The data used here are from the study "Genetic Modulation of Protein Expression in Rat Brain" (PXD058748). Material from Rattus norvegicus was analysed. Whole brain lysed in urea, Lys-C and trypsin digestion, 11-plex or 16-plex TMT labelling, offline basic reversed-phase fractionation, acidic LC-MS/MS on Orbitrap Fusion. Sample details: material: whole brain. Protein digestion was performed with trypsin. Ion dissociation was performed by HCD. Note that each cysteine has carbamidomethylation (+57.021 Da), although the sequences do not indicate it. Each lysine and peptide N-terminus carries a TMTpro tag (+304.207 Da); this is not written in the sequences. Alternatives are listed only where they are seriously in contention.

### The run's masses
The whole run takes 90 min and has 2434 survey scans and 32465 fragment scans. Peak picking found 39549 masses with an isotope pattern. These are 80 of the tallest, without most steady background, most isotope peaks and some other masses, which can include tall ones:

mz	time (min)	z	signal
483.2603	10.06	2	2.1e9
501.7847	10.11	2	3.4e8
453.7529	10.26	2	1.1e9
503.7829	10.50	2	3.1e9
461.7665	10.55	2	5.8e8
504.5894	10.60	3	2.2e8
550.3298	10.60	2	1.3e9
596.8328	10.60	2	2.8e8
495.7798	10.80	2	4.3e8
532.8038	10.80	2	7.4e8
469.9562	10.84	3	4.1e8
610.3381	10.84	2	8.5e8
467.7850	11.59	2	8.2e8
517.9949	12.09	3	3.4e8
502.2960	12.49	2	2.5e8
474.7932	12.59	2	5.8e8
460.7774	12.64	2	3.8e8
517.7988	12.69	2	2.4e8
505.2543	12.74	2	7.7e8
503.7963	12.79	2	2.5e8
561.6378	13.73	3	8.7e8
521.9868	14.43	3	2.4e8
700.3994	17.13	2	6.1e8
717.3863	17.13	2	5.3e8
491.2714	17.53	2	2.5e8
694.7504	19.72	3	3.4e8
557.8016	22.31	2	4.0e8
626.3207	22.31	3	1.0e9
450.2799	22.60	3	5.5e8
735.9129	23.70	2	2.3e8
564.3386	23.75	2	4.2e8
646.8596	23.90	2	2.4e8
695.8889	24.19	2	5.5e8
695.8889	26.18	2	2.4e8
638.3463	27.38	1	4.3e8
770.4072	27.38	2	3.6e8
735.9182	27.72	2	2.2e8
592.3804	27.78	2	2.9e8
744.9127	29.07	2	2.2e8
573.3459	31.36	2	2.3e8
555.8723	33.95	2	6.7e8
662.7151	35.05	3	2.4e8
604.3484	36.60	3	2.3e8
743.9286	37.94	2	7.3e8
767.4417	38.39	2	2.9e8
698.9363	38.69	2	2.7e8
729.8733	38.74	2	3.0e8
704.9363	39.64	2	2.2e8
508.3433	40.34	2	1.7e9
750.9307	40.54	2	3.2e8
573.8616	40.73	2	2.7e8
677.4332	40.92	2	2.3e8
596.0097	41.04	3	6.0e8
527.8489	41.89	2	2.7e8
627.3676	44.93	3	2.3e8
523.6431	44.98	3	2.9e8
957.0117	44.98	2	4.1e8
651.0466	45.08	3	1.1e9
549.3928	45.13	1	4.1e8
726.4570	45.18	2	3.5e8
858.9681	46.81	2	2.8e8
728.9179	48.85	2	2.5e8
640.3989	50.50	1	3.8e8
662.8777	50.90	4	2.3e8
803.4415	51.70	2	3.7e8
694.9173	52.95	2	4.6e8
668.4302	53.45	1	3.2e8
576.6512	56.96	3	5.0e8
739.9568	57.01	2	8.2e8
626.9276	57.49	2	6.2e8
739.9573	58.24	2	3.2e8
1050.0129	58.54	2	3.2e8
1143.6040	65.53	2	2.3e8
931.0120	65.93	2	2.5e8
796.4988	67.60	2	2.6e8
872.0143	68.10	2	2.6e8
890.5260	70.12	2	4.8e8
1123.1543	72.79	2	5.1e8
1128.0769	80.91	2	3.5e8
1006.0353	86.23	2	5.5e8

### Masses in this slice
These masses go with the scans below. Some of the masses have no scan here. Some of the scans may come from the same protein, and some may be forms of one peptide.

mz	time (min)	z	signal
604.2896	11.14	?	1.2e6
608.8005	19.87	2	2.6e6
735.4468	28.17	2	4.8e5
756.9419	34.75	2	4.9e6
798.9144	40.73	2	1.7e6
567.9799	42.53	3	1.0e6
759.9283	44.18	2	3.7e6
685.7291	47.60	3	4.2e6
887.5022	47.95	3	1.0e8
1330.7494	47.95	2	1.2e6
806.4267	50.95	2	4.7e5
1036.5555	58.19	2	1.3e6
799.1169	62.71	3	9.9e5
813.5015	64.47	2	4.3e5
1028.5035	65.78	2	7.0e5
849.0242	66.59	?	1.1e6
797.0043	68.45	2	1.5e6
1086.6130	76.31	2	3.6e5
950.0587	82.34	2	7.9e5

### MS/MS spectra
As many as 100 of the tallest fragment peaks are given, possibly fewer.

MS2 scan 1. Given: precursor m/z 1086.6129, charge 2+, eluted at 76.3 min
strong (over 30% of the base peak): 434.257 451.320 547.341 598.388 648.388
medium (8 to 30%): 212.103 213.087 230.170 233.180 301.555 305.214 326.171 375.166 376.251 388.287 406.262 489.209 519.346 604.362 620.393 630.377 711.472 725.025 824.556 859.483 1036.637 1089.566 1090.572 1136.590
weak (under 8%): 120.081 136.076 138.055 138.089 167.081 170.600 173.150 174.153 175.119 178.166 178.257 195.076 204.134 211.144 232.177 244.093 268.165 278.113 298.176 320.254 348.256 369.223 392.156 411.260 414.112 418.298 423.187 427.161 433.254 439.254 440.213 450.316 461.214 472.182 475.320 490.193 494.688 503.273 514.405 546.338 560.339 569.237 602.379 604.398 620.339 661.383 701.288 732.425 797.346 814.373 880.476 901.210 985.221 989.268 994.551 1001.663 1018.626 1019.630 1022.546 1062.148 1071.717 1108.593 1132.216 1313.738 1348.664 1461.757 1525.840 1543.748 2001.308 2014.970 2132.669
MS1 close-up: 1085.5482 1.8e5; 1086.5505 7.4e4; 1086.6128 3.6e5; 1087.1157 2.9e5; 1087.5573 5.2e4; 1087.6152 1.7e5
Peptide: ELTPNYNPDIIFK
Confidence: 0.99
Next best: n/a
Protein: Sonic hedgehog protein (Shh, Q63673)
Peak assignments: 434.257 is b1 | 648.388 is b3 | 451.320 is y1 | 547.341 is b2 | 598.388 is y2 | 711.472 is y3 | 1036.637 is y6 | 212.103 is internal-PN | 305.214 is whole tag | 406.262 is a1 | 630.377 is b3-H2O | 489.209 is internal-PNYN | 824.556 is y4 | 213.087 is internal-PD | 519.346 is a2 | 1136.590 is b7 | 326.171 is internal-PDI | 620.393 is a3 | 859.483 is b5 | 375.166 is internal-PNY | 701.288 is internal-PNYNPD | 1022.546 is b6 | 136.076 is immonium Y | 994.551 is a6 | 1348.664 is b9 | 278.113 is internal-NY | 120.081 is immonium F | 1461.757 is b10 | 439.254 is internal-PDII | 1108.593 is a7 | 392.156 is internal-NYN | 490.193 is internal-YNPD | 440.213 is internal-NPDI | 1313.738 is y8 | 1019.630 is y6-H2O 13C | 1018.626 is y6-H2O

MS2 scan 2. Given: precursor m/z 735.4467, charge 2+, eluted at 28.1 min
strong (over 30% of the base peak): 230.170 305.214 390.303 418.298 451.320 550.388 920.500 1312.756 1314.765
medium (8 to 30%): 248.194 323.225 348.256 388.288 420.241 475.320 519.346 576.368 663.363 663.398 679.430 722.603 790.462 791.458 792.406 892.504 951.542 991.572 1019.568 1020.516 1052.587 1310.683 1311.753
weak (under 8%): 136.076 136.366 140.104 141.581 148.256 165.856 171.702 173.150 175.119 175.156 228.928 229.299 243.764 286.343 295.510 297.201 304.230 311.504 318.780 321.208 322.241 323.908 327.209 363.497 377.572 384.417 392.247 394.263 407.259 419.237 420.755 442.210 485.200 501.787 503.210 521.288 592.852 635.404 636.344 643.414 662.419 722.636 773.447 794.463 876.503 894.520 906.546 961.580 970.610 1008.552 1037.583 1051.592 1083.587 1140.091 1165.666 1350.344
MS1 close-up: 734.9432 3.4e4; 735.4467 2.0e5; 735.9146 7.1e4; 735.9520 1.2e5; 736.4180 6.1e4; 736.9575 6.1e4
Peptide: LTGSQEVK
Confidence: 0.99
Next best: n/a
Protein: MAGUK p55 subfamily member 3 (Mpp3, O88954)
Peak assignments: 451.320 is y1 | 418.298 is b1 | 305.214 is whole tag | 390.303 is a1 | 920.500 is b6 | 550.388 is y2 | 1019.568 is b7 | 519.346 is b2 | 791.458 is b5 | 679.430 is y3 | 1052.587 is y7 | 951.542 is y6 | 663.398 is b4 | 892.504 is a6 | 991.572 is a7 | 576.368 is b3 | 790.462 is y4-NH3 | 773.447 is b5-H2O | 635.404 is a4 | 894.520 is y5 | 876.503 is y5-H2O
Probable second peptide in the scan: DTAAELDK, charge 2, m/z 735.92; its peaks: 521.288 is b2 | 663.363 is b4 | 792.406 is b5 | 1020.516 is b7 | 1051.592 is y7

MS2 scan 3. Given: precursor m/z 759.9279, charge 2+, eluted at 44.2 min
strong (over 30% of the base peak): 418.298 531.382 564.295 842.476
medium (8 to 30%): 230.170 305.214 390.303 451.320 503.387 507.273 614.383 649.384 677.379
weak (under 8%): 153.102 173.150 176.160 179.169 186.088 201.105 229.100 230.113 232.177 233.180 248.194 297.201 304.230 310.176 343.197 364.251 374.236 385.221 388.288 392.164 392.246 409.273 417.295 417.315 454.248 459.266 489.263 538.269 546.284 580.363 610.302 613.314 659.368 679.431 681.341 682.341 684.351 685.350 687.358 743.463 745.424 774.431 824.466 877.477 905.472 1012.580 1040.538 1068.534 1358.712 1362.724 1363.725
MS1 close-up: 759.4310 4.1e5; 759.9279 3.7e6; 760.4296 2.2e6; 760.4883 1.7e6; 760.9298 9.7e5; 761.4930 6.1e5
Peptide: SDGIPMYK
Confidence: 0.99
Next best: n/a
Protein: Testin (Tes, Q2LAP6)
Peak assignments: 842.476 is y4 | 564.295 is b3 | 649.384 is a4 | 677.379 is b4 | 507.273 is b2 | 305.214 is whole tag | 451.320 is y1 | 614.383 is y2 | 392.246 is b1 | 905.472 is b6 | 745.424 is y3 | 1012.580 is y6 | 392.164 is internal-PMY | 774.431 is b5 | 364.251 is a1 | 659.368 is b4-H2O | 489.263 is b2-H2O | 546.284 is b3-H2O | 1068.534 is b7 | 877.477 is a6 | 1040.538 is a7 | 824.466 is y4-H2O

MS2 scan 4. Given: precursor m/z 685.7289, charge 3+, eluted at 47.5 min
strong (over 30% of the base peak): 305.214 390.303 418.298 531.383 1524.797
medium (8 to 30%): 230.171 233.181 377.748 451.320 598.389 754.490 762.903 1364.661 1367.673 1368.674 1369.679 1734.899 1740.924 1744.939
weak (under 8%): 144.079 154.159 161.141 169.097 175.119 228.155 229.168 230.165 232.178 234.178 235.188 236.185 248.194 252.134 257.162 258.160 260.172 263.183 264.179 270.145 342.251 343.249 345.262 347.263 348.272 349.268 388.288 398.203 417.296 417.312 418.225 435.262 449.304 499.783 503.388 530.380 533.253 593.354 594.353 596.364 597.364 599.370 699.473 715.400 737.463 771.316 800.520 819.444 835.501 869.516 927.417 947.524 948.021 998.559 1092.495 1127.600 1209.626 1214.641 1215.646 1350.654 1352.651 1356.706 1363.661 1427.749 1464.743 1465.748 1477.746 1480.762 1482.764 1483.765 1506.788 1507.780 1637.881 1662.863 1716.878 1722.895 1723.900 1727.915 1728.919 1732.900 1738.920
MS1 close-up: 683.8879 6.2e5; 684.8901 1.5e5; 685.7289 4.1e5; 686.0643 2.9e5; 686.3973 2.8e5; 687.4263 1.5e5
Peptide: IIPATQEEDRFK
Confidence: 0.99
Next best: n/a
Protein: MAGUK p55 subfamily member 3 (Mpp3, O88954)
Peak assignments: 418.298 is b1 | 531.383 is b2 | 1524.797 is y10 | 390.303 is a1 | 305.214 is whole tag | 451.320 is y1 | 762.903 is y10++ | 754.490 is y3 | 377.748 is y3++ | 598.389 is y2 | 1637.881 is y11 | 503.388 is a2 | 699.473 is b4 | 819.444 is y11++ | 435.262 is y4++ | 252.134 is internal-PAT-H2O | 737.463 is y3-NH3 | 1356.706 is y8 | 1507.780 is y10-NH3 | 169.097 is internal-PA | 869.516 is y4 | 1506.788 is y10-H2O | 998.559 is y5 | 1427.749 is y9 | 398.203 is internal-PATQ | 499.783 is y5++ | 800.520 is b5 | 270.145 is internal-PAT | 1127.600 is y6

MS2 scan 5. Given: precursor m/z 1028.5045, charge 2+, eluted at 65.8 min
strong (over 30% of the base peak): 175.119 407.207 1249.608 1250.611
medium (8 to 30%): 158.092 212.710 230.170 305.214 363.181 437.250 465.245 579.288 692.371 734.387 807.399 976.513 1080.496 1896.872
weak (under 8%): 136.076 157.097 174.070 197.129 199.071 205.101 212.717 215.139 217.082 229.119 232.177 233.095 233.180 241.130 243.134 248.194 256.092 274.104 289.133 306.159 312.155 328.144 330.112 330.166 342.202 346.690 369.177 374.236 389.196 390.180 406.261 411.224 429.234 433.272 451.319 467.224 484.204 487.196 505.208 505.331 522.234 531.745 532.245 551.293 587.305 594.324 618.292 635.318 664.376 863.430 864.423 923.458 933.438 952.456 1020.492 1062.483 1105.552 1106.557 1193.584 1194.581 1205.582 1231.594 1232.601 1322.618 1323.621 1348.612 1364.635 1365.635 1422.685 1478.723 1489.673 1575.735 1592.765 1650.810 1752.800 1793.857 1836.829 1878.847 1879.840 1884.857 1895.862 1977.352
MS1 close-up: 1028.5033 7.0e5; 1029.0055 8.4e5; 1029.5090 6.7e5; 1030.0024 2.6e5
Peptide: CNLDGSELEVIDTMR
Confidence: 0.99
Next best: n/a
Protein: Prolow-density lipoprotein receptor-related protein 1 (Lrp1, G3V928)
Peak assignments: 407.207 is y3 | 1250.611 is y11 13C | 175.119 is y1 | 1249.608 is y11 | 807.399 is b4 | 579.288 is b2 | 465.245 is b1 | 734.387 is y6 | 1080.496 is b7 | 437.250 is a1 | 976.513 is y8 | 158.092 is y1-NH3 | 305.214 is whole tag | 692.371 is b3 | 522.234 is y4 | 635.318 is y5 | 205.101 is internal-TM-CO | 664.376 is a3 | 505.208 is y4-NH3 | 306.159 is y2 | 289.133 is y2-NH3 | 864.423 is b5 | 233.095 is internal-TM | 1194.581 is b8 13C | 1232.601 is y11-H2O 13C | 1323.621 is b9 13C | 1193.584 is b8 | 390.180 is y3-NH3 | 1231.594 is y11-H2O | 551.293 is a2 | 1322.618 is b9 | 243.134 is internal-EL | 389.196 is y3-H2O | 199.071 is internal-SE-H2O | 342.202 is internal-LEV | 1062.483 is b7-H2O | 217.082 is internal-SE | 1364.635 is y12 | 863.430 is y7 | 312.155 is internal-SEL-H2O | 229.119 is internal-LD | 215.139 is internal-EL-CO | 330.166 is internal-SEL | 618.292 is y5-NH3 | 256.092 is internal-GSE-H2O | 933.438 is b6-H2O | 1105.552 is y9 | 274.104 is internal-GSE | 429.234 is internal-VIDT

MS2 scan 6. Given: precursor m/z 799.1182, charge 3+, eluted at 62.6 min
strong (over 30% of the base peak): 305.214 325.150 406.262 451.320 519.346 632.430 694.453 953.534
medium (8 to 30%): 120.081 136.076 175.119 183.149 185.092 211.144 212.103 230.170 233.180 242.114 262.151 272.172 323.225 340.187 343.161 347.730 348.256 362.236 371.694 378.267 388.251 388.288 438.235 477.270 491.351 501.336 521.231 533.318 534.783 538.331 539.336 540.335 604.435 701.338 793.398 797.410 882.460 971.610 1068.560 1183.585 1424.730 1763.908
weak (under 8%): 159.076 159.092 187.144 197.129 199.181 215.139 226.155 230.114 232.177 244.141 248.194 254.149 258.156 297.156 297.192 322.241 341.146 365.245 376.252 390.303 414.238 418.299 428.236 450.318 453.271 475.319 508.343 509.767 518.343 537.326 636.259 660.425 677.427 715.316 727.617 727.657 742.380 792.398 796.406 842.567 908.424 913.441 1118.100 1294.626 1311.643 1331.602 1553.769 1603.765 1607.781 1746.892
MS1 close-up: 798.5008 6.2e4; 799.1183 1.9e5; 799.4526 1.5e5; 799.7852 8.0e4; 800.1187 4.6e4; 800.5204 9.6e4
Peptide: TLLPLELQDDGSDSRK
Confidence: 0.99
Next best: n/a
Protein: Vacuolar protein sorting-associated protein 72 homolog (Vps72, F7FDV0)
Peak assignments: 632.430 is b3 | 519.346 is b2 | 406.262 is b1 | 694.453 is y3 | 451.320 is y1 | 305.214 is whole tag | 953.534 is y6 | 347.730 is y3++ | 1763.908 is y13 | 477.270 is y6++ | 340.187 is internal-PLE | 211.144 is internal-LP | 501.336 is b2-H2O | 604.435 is a3 | 183.149 is internal-LP-CO | 1068.560 is y7 | 534.783 is y7++ | 491.351 is a2 | 882.460 is y13++ | 971.610 is b6 | 1183.585 is y8 | 378.267 is a1 | 1424.730 is y10 | 453.271 is internal-LPLE | 677.427 is y3-NH3 | 842.567 is b5 | 1746.892 is y13-NH3 | 244.141 is internal-SR | 1553.769 is y11 | 1311.643 is y9 | 1294.626 is y9-NH3

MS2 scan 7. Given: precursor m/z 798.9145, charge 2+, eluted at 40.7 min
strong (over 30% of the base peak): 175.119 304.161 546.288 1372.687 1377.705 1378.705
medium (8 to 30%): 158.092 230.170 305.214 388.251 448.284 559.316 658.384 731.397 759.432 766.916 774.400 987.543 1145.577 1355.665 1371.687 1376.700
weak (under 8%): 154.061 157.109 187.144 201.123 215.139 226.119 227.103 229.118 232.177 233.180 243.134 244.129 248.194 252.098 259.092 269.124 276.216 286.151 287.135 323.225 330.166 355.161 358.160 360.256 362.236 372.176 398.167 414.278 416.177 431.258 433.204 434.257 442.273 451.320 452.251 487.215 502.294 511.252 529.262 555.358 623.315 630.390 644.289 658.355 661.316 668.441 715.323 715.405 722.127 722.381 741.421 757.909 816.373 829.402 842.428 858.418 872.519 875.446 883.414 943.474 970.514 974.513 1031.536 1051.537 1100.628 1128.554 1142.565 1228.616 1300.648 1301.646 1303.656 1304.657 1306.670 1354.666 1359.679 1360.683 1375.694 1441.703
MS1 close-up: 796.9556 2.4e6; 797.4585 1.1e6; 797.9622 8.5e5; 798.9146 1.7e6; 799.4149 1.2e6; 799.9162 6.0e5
Peptide: M(+15.99)NGVTLDLEER
Confidence: 0.99
Next best: n/a
Protein: Contactin associated protein 2 (Cntnap2, A0A8I6GH02)
Peak assignments: 546.288 is y4 | 304.161 is y2 | 175.119 is y1 | 766.916 is p-CH4SO++ | 987.543 is b7-CH4SO | 658.384 is b4-CH4SO | 305.214 is whole tag | 559.316 is b3-CH4SO | 158.092 is y1-NH3 | 759.432 is b5-CH4SO | 1145.577 is y10 | 774.400 is y6 | 287.135 is y2-NH3 | 330.166 is internal-TLD | 502.294 is b2-CH4SO | 875.446 is y7 | 1031.536 is y9 | 722.381 is b4 | 452.251 is b1 | 661.316 is y5 | 623.315 is b3 | 1128.554 is y10-NH3 | 286.151 is y2-H2O | 433.204 is y3 | 644.289 is y5-NH3 | 858.418 is y7-NH3 | 529.262 is y4-NH3 | 1100.628 is b8-CH4SO | 974.513 is y8 | 358.160 is internal-DLE | 416.177 is y3-NH3 | 872.519 is b6-CH4SO | 157.109 is y1-H2O | 372.176 is internal-LEE | 1051.537 is b7

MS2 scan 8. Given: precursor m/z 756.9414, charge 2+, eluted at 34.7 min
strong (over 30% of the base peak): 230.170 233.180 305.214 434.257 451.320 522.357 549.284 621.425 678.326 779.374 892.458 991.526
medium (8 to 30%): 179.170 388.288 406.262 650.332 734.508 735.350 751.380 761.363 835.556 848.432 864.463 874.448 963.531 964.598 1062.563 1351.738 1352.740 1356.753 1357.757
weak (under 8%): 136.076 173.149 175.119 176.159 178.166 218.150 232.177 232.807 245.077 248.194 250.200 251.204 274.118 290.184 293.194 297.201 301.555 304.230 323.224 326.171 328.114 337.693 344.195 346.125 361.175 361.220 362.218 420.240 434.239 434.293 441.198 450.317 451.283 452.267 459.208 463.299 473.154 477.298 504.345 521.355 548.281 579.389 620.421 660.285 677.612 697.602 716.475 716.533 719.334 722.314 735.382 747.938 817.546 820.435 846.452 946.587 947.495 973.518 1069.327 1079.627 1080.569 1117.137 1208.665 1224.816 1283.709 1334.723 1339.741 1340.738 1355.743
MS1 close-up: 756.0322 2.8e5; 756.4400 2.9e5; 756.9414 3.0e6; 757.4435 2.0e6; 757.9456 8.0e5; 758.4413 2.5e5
Peptide: EDETLVAK
Confidence: 0.99
Next best: n/a
Protein: Selenoprotein O (Selenoo, B2GVA1)
Peak assignments: 522.357 is y2 | 451.320 is y1 | 892.458 is b5 | 549.284 is b2 | 779.374 is b4 | 991.526 is b6 | 621.425 is y3 | 678.326 is b3 | 434.257 is b1 | 305.214 is whole tag | 864.463 is a5 | 1062.563 is b7 | 874.448 is b5-H2O | 761.363 is b4-H2O | 734.508 is y4 | 964.598 is y6 | 835.556 is y5 | 406.262 is a1 | 963.531 is a6 | 751.380 is a4 | 650.332 is a3 | 346.125 is internal-DET | 328.114 is internal-DET-H2O | 973.518 is b6-H2O | 946.587 is y6-H2O | 1079.627 is y7 | 459.208 is internal-DETL | 245.077 is internal-DE | 434.293 is y1-NH3 | 817.546 is y5-H2O | 747.938 is p-H2O++ | 504.345 is y2-H2O

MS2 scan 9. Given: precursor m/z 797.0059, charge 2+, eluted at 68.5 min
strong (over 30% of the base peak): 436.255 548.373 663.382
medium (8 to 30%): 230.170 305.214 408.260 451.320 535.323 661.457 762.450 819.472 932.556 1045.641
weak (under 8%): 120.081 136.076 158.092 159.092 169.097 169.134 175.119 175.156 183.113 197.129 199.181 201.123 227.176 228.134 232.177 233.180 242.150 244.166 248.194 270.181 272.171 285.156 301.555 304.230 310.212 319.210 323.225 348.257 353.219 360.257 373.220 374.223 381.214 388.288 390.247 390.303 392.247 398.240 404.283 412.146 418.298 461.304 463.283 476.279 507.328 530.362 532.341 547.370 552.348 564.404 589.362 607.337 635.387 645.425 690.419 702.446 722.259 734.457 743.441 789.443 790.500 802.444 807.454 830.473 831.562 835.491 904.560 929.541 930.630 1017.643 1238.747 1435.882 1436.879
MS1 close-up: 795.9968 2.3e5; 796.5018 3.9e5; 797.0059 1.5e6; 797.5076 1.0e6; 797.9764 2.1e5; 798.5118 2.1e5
Peptide: MVQVGLLPK
Confidence: 0.99
Next best: n/a
Protein: Kinesin-associated protein 3 (Kifap3, A0A0G2K0P1)
Peak assignments: 548.373 is y2 | 436.255 is b1 | 663.382 is b3 | 535.323 is b2 | 819.472 is b5 | 451.320 is y1 | 932.556 is b6 | 305.214 is whole tag | 408.260 is a1 | 762.450 is b4 | 1045.641 is b7 | 661.457 is y3 | 904.560 is a6 | 831.562 is y5 | 507.328 is a2 | 635.387 is a3 | 734.457 is a4 | 228.134 is internal-VQ | 199.181 is internal-LL-CO | 227.176 is internal-LL | 930.630 is y6 | 530.362 is y2-H2O | 1017.643 is a7 | 270.181 is internal-VGL | 285.156 is internal-QVG | 802.444 is b5-NH3 | 398.240 is internal-QVGL

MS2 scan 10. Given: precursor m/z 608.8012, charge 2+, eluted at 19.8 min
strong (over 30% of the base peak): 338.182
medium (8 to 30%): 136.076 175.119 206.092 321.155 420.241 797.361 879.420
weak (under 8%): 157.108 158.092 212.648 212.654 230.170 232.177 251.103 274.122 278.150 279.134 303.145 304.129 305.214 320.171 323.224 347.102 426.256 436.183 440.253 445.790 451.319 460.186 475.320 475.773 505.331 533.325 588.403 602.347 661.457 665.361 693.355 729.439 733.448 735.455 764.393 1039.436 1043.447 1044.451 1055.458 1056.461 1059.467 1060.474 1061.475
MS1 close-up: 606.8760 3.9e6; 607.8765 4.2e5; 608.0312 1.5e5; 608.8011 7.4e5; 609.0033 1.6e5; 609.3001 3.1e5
Peptide: DLCADYR
Confidence: 0.99
Next best: n/a
Protein: Metabotropic glutamate receptor 7 (Grm7, P35400)
Peak assignments: 338.182 is y2 | 175.119 is y1 | 420.241 is b1 | 797.361 is y6 | 321.155 is y2-NH3 | 136.076 is immonium Y | 879.420 is b5 | 158.092 is y1-NH3 | 533.325 is b2 | 693.355 is b3 | 347.102 is internal-CAD | 305.214 is whole tag | 157.108 is y1-H2O | 320.171 is y2-H2O | 665.361 is a3 | 436.183 is y3-NH3 | 764.393 is b4 | 274.122 is internal-LC | 505.331 is a2 | 460.186 is internal-LCAD

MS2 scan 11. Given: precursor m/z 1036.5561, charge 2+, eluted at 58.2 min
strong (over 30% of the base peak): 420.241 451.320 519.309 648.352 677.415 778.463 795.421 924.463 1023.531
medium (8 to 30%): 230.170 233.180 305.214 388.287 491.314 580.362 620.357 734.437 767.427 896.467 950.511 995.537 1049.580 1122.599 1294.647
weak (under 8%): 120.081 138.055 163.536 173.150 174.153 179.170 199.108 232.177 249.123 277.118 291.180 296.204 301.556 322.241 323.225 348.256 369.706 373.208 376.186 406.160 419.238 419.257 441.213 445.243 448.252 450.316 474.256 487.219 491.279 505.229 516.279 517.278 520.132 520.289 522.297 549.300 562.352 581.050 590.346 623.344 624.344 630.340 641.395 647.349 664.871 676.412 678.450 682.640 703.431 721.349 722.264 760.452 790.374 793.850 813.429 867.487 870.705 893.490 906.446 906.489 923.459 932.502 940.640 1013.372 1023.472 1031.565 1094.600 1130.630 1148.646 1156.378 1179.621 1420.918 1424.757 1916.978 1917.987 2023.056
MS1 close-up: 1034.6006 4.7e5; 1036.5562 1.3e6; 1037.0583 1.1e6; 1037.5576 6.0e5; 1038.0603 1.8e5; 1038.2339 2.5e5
Peptide: DVEFEVVGDTPEK
Confidence: 0.99
Next best: n/a
Protein: SUMO-activating enzyme subunit 2 (Uba2, B1WC32)
Peak assignments: 420.241 is b1 | 924.463 is b5 | 677.415 is y3 | 648.352 is b3 | 451.320 is y1 | 778.463 is y4 | 1023.531 is b6 | 519.309 is b2 | 795.421 is b4 | 950.511 is y6 | 305.214 is whole tag | 1122.599 is b7 | 1294.647 is b9 | 767.427 is a4 | 896.467 is a5 | 620.357 is a3 | 1049.580 is y7 | 995.537 is a6 | 491.314 is a2 | 580.362 is y2 | 893.490 is y5 | 760.452 is y4-H2O | 1148.646 is y8 | 277.118 is internal-EF | 376.186 is internal-VEF | 505.229 is internal-VEFE | 120.081 is immonium F | 630.340 is b3-H2O | 932.502 is y6-H2O | 1179.621 is b8 | 562.352 is y2-H2O | 1424.757 is y10 | 199.108 is internal-TP | 1031.565 is y7-H2O | 406.160 is internal-EFE | 1094.600 is a7 | 249.123 is internal-EF-CO | 1130.630 is y8-H2O | 906.446 is b5-H2O

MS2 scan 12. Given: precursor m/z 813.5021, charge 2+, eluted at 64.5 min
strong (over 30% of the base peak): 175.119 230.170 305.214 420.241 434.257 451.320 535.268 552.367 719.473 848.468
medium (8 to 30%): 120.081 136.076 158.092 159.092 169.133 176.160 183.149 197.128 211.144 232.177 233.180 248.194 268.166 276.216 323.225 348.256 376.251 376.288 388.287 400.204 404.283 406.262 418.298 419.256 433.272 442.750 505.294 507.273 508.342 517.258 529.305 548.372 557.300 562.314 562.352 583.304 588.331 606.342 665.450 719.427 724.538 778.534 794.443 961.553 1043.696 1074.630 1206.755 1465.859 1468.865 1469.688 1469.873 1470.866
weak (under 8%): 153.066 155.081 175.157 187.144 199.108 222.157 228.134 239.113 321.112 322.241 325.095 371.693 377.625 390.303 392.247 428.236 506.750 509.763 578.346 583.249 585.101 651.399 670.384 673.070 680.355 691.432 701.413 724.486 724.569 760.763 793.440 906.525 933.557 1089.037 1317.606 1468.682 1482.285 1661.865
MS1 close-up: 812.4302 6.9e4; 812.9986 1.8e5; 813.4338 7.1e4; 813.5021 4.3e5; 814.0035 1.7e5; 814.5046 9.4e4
Peptide: EATLELITK
Confidence: 0.99
Next best: n/a
Protein: Protein FAM13B (Fam13b, A0A8I5ZRM9)
Peak assignments: 451.320 is y1 | 848.468 is b5 | 434.257 is b1 | 305.214 is whole tag | 552.367 is y2 | 961.553 is b6 | 606.342 is b3 | 719.427 is b4 | 505.294 is b2 | 665.450 is y3 | 406.262 is a1 | 778.534 is y4 | 1074.630 is b7 | 588.331 is b3-H2O | 933.557 is a6 | 691.432 is a4 | 701.413 is b4-H2O | 578.346 is a3

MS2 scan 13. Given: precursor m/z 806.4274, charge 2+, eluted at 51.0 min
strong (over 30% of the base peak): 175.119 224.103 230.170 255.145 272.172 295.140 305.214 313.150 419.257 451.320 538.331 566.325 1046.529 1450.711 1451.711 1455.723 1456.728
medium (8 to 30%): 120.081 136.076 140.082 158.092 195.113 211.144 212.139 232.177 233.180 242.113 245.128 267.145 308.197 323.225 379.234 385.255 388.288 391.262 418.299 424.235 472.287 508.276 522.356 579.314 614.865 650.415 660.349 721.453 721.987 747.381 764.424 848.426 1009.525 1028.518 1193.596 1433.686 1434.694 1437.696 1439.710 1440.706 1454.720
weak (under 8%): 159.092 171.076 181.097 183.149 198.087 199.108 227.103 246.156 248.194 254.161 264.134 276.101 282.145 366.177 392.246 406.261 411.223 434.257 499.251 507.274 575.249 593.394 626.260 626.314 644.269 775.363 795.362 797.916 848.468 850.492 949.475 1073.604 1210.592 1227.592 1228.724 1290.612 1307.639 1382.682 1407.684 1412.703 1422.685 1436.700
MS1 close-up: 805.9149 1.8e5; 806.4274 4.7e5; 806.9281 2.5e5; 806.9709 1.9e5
Peptide: NFPTTSGMSLPR
Confidence: 0.99
Next best: n/a
Protein: Rho GTPase-activating protein 21 (Arhgap21, A0A8I6GDA1)
Peak assignments: 419.257 is b1 | 1046.529 is y10 | 538.331 is a2 | 566.325 is b2 | 272.172 is y2 | 255.145 is y2-NH3 | 175.119 is y1 | 305.214 is whole tag | 391.262 is a1 | 747.381 is y7 | 1193.596 is y11 | 158.092 is y1-NH3 | 660.349 is y6 | 120.081 is immonium F | 472.287 is y4 | 385.255 is y3 | 1009.525 is b7 | 764.424 is b4 | 848.426 is y8 | 1028.518 is y10-H2O | 575.249 is internal-PTTSGM | 276.101 is internal-SGM | 254.161 is y2-H2O | 949.475 is y9 | 797.916 is p-NH3++ | 1227.592 is b9

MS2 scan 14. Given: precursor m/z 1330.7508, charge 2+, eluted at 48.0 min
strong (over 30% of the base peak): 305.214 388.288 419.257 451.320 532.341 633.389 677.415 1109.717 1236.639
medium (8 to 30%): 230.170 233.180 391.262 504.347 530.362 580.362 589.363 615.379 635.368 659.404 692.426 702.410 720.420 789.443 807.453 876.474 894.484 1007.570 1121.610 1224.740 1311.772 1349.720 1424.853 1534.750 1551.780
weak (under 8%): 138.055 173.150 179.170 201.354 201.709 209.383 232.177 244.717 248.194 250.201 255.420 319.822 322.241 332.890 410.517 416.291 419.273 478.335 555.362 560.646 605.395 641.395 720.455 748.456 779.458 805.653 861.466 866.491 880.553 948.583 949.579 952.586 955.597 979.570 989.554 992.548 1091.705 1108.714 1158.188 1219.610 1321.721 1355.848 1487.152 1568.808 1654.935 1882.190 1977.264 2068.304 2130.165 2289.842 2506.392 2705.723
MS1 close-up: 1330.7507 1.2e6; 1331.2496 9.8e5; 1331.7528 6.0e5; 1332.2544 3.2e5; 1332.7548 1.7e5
Peptide: NLTSSSLNDISDKPEK
Confidence: 0.99
Next best: n/a
Protein: Electrogenic sodium bicarbonate cotransporter 1 (Slc4a4, Q9JI66)
Peak assignments: 677.415 is y3 | 419.257 is b1 | 1109.717 is y4 | 451.320 is y1 | 532.341 is b2 | 305.214 is whole tag | 1236.639 is b9 | 633.389 is b3 | 504.347 is a2 | 391.262 is a1 | 894.484 is b6 | 720.420 is b4 | 1551.780 is b12 | 580.362 is y2 | 530.362 is internal-KP | 1007.570 is b7 | 807.453 is b5 | 789.443 is b5-H2O | 659.404 is y3-H2O | 876.474 is b6-H2O | 702.410 is b4-H2O | 1424.853 is y7 | 1224.740 is y5 | 1311.772 is y6 | 1121.610 is b8 | 635.368 is internal-SDK | 615.379 is b3-H2O | 1349.720 is b10 | 1534.750 is b12-NH3 | 692.426 is a4 | 779.458 is a5 | 748.456 is internal-ISDK | 866.491 is a6 | 989.554 is b7-H2O | 979.570 is a7 | 1219.610 is b9-NH3 | 1091.705 is y4-H2O | 992.548 is b13++ | 605.395 is a3 | 1321.721 is a10

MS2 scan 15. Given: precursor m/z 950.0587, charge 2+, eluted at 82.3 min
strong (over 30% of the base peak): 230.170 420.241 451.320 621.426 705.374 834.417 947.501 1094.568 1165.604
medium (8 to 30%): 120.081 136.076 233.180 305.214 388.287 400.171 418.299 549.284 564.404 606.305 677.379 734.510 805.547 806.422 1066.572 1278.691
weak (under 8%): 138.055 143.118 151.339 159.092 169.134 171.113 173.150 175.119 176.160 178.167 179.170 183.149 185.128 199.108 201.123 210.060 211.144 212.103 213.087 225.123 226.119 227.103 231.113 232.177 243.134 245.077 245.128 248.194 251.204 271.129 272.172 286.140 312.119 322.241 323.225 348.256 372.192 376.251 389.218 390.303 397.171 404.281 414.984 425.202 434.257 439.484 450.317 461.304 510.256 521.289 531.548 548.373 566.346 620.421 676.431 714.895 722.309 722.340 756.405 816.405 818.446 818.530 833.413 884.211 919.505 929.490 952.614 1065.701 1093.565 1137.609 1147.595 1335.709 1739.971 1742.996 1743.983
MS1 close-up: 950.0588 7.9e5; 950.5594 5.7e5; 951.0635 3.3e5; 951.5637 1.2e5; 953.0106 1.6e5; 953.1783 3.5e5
Peptide: DEGVELFAIGIK
Confidence: 0.99
Next best: n/a
Protein: Collagen type XII alpha 1 chain (Col12a1, A0A0G2KAJ7)
Peak assignments: 451.320 is y1 | 834.417 is b5 | 621.426 is y3 | 420.241 is b1 | 947.501 is b6 | 705.374 is b4 | 1165.604 is b8 | 1094.568 is b7 | 606.305 is b3 | 305.214 is whole tag | 677.379 is a4 | 734.510 is y4 | 120.081 is immonium F | 549.284 is b2 | 805.547 is y5 | 564.404 is y2 | 806.422 is a5 | 1278.691 is b9 | 1066.572 is a7 | 521.289 is a2 | 952.614 is y6 | 1335.709 is b10 | 143.118 is internal-IG-CO | 243.134 is internal-EL | 286.140 is internal-EGV | 389.218 is internal-FAIG | 816.405 is b5-H2O | 919.505 is a6 | 929.490 is b6-H2O | 1147.595 is b8-H2O | 1137.609 is a8 | 225.123 is internal-EL-H2O | 171.113 is internal-IG | 185.128 is internal-AI | 1065.701 is y7

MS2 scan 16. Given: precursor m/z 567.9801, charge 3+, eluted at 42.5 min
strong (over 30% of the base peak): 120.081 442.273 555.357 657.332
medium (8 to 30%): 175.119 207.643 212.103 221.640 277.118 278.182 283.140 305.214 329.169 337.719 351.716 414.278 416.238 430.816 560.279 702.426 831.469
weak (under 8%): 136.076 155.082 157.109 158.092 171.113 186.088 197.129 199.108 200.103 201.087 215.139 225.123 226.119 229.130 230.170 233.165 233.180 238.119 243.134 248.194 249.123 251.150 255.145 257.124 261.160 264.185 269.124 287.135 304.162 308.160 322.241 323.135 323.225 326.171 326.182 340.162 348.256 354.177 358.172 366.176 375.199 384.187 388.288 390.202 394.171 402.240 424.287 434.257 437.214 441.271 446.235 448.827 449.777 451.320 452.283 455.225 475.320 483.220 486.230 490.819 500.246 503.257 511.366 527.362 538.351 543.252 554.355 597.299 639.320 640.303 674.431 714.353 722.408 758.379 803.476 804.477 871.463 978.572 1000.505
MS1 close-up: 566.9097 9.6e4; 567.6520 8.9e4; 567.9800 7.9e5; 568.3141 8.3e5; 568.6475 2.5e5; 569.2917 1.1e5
Peptide: HLFEITPGGAAER
Confidence: 0.99
Next best: n/a
Protein: Rho GTPase activating protein 22 (Arhgap22, A0A0G2JTT7)
Peak assignments: 442.273 is b1 | 657.332 is y7 | 120.081 is immonium F | 555.357 is b2 | 278.182 is b2++ | 560.279 is y6 | 175.119 is y1 | 416.238 is b4++ | 414.278 is a1 | 221.640 is b1++ | 351.716 is b3++ | 277.118 is internal-FE | 329.169 is y7++ | 305.214 is whole tag | 702.426 is b3 | 831.469 is b4 | 283.140 is internal-PGGA | 212.103 is internal-PGG | 503.257 is y5 | 758.379 is y8 | 354.177 is internal-PGGAA | 233.165 is internal-LF-CO | 527.362 is a2 | 155.082 is internal-PG | 158.092 is y1-NH3 | 197.129 is internal-IT-H2O | 215.139 is internal-IT | 249.123 is internal-FE-CO | 483.220 is internal-PGGAAE | 871.463 is y9 | 375.199 is y3 | 261.160 is internal-LF | 640.303 is y7-NH3 | 390.202 is internal-LFE | 358.172 is y3-NH3 | 674.431 is a3 | 201.087 is internal-AE | 225.123 is internal-EI-H2O | 639.320 is y7-H2O | 543.252 is y6-NH3 | 287.135 is y2-NH3 | 1000.505 is y10 | 157.109 is y1-H2O | 171.113 is internal-TP-CO | 304.162 is y2 | 257.124 is internal-GGAA | 446.235 is y4 | 199.108 is internal-TP | 200.103 is internal-GAA | 486.230 is y5-NH3 | 186.088 is internal-GGA | 243.134 is internal-EI | 803.476 is a4

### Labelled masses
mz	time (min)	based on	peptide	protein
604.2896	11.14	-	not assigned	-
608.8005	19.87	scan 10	DLCADYR	Grm7
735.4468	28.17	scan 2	LTGSQEVK	Mpp3
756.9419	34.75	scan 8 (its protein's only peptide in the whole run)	EDETLVAK	Selenoo (rests on one peptide)
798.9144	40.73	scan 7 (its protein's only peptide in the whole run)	M(+15.99)NGVTLDLEER	Cntnap2 (rests on one peptide)
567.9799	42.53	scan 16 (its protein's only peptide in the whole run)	HLFEITPGGAAER	Arhgap22 (rests on one peptide)
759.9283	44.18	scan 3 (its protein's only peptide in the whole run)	SDGIPMYK	Tes (rests on one peptide)
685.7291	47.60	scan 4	IIPATQEEDRFK	Mpp3
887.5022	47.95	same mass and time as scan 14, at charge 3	NLTSSSLNDISDKPEK	Slc4a4
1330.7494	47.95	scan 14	NLTSSSLNDISDKPEK	Slc4a4
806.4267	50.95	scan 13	NFPTTSGMSLPR	Arhgap21
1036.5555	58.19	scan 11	DVEFEVVGDTPEK	Uba2
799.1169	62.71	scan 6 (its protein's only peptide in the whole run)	TLLPLELQDDGSDSRK	Vps72 (rests on one peptide)
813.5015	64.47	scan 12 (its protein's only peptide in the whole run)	EATLELITK	Fam13b (rests on one peptide)
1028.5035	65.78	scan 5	CNLDGSELEVIDTMR	Lrp1
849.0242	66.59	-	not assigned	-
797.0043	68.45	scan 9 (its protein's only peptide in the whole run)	MVQVGLLPK	Kifap3 (rests on one peptide)
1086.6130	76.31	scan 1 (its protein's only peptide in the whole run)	ELTPNYNPDIIFK	Shh (rests on one peptide)
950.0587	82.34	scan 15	DEGVELFAIGIK	Col12a1

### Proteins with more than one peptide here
- Scans 2 and 4: 2 peptides of MAGUK p55 subfamily member 3 (Mpp3, O88954). These scans cover residues 214-225 and 351-358 of its 585 residues.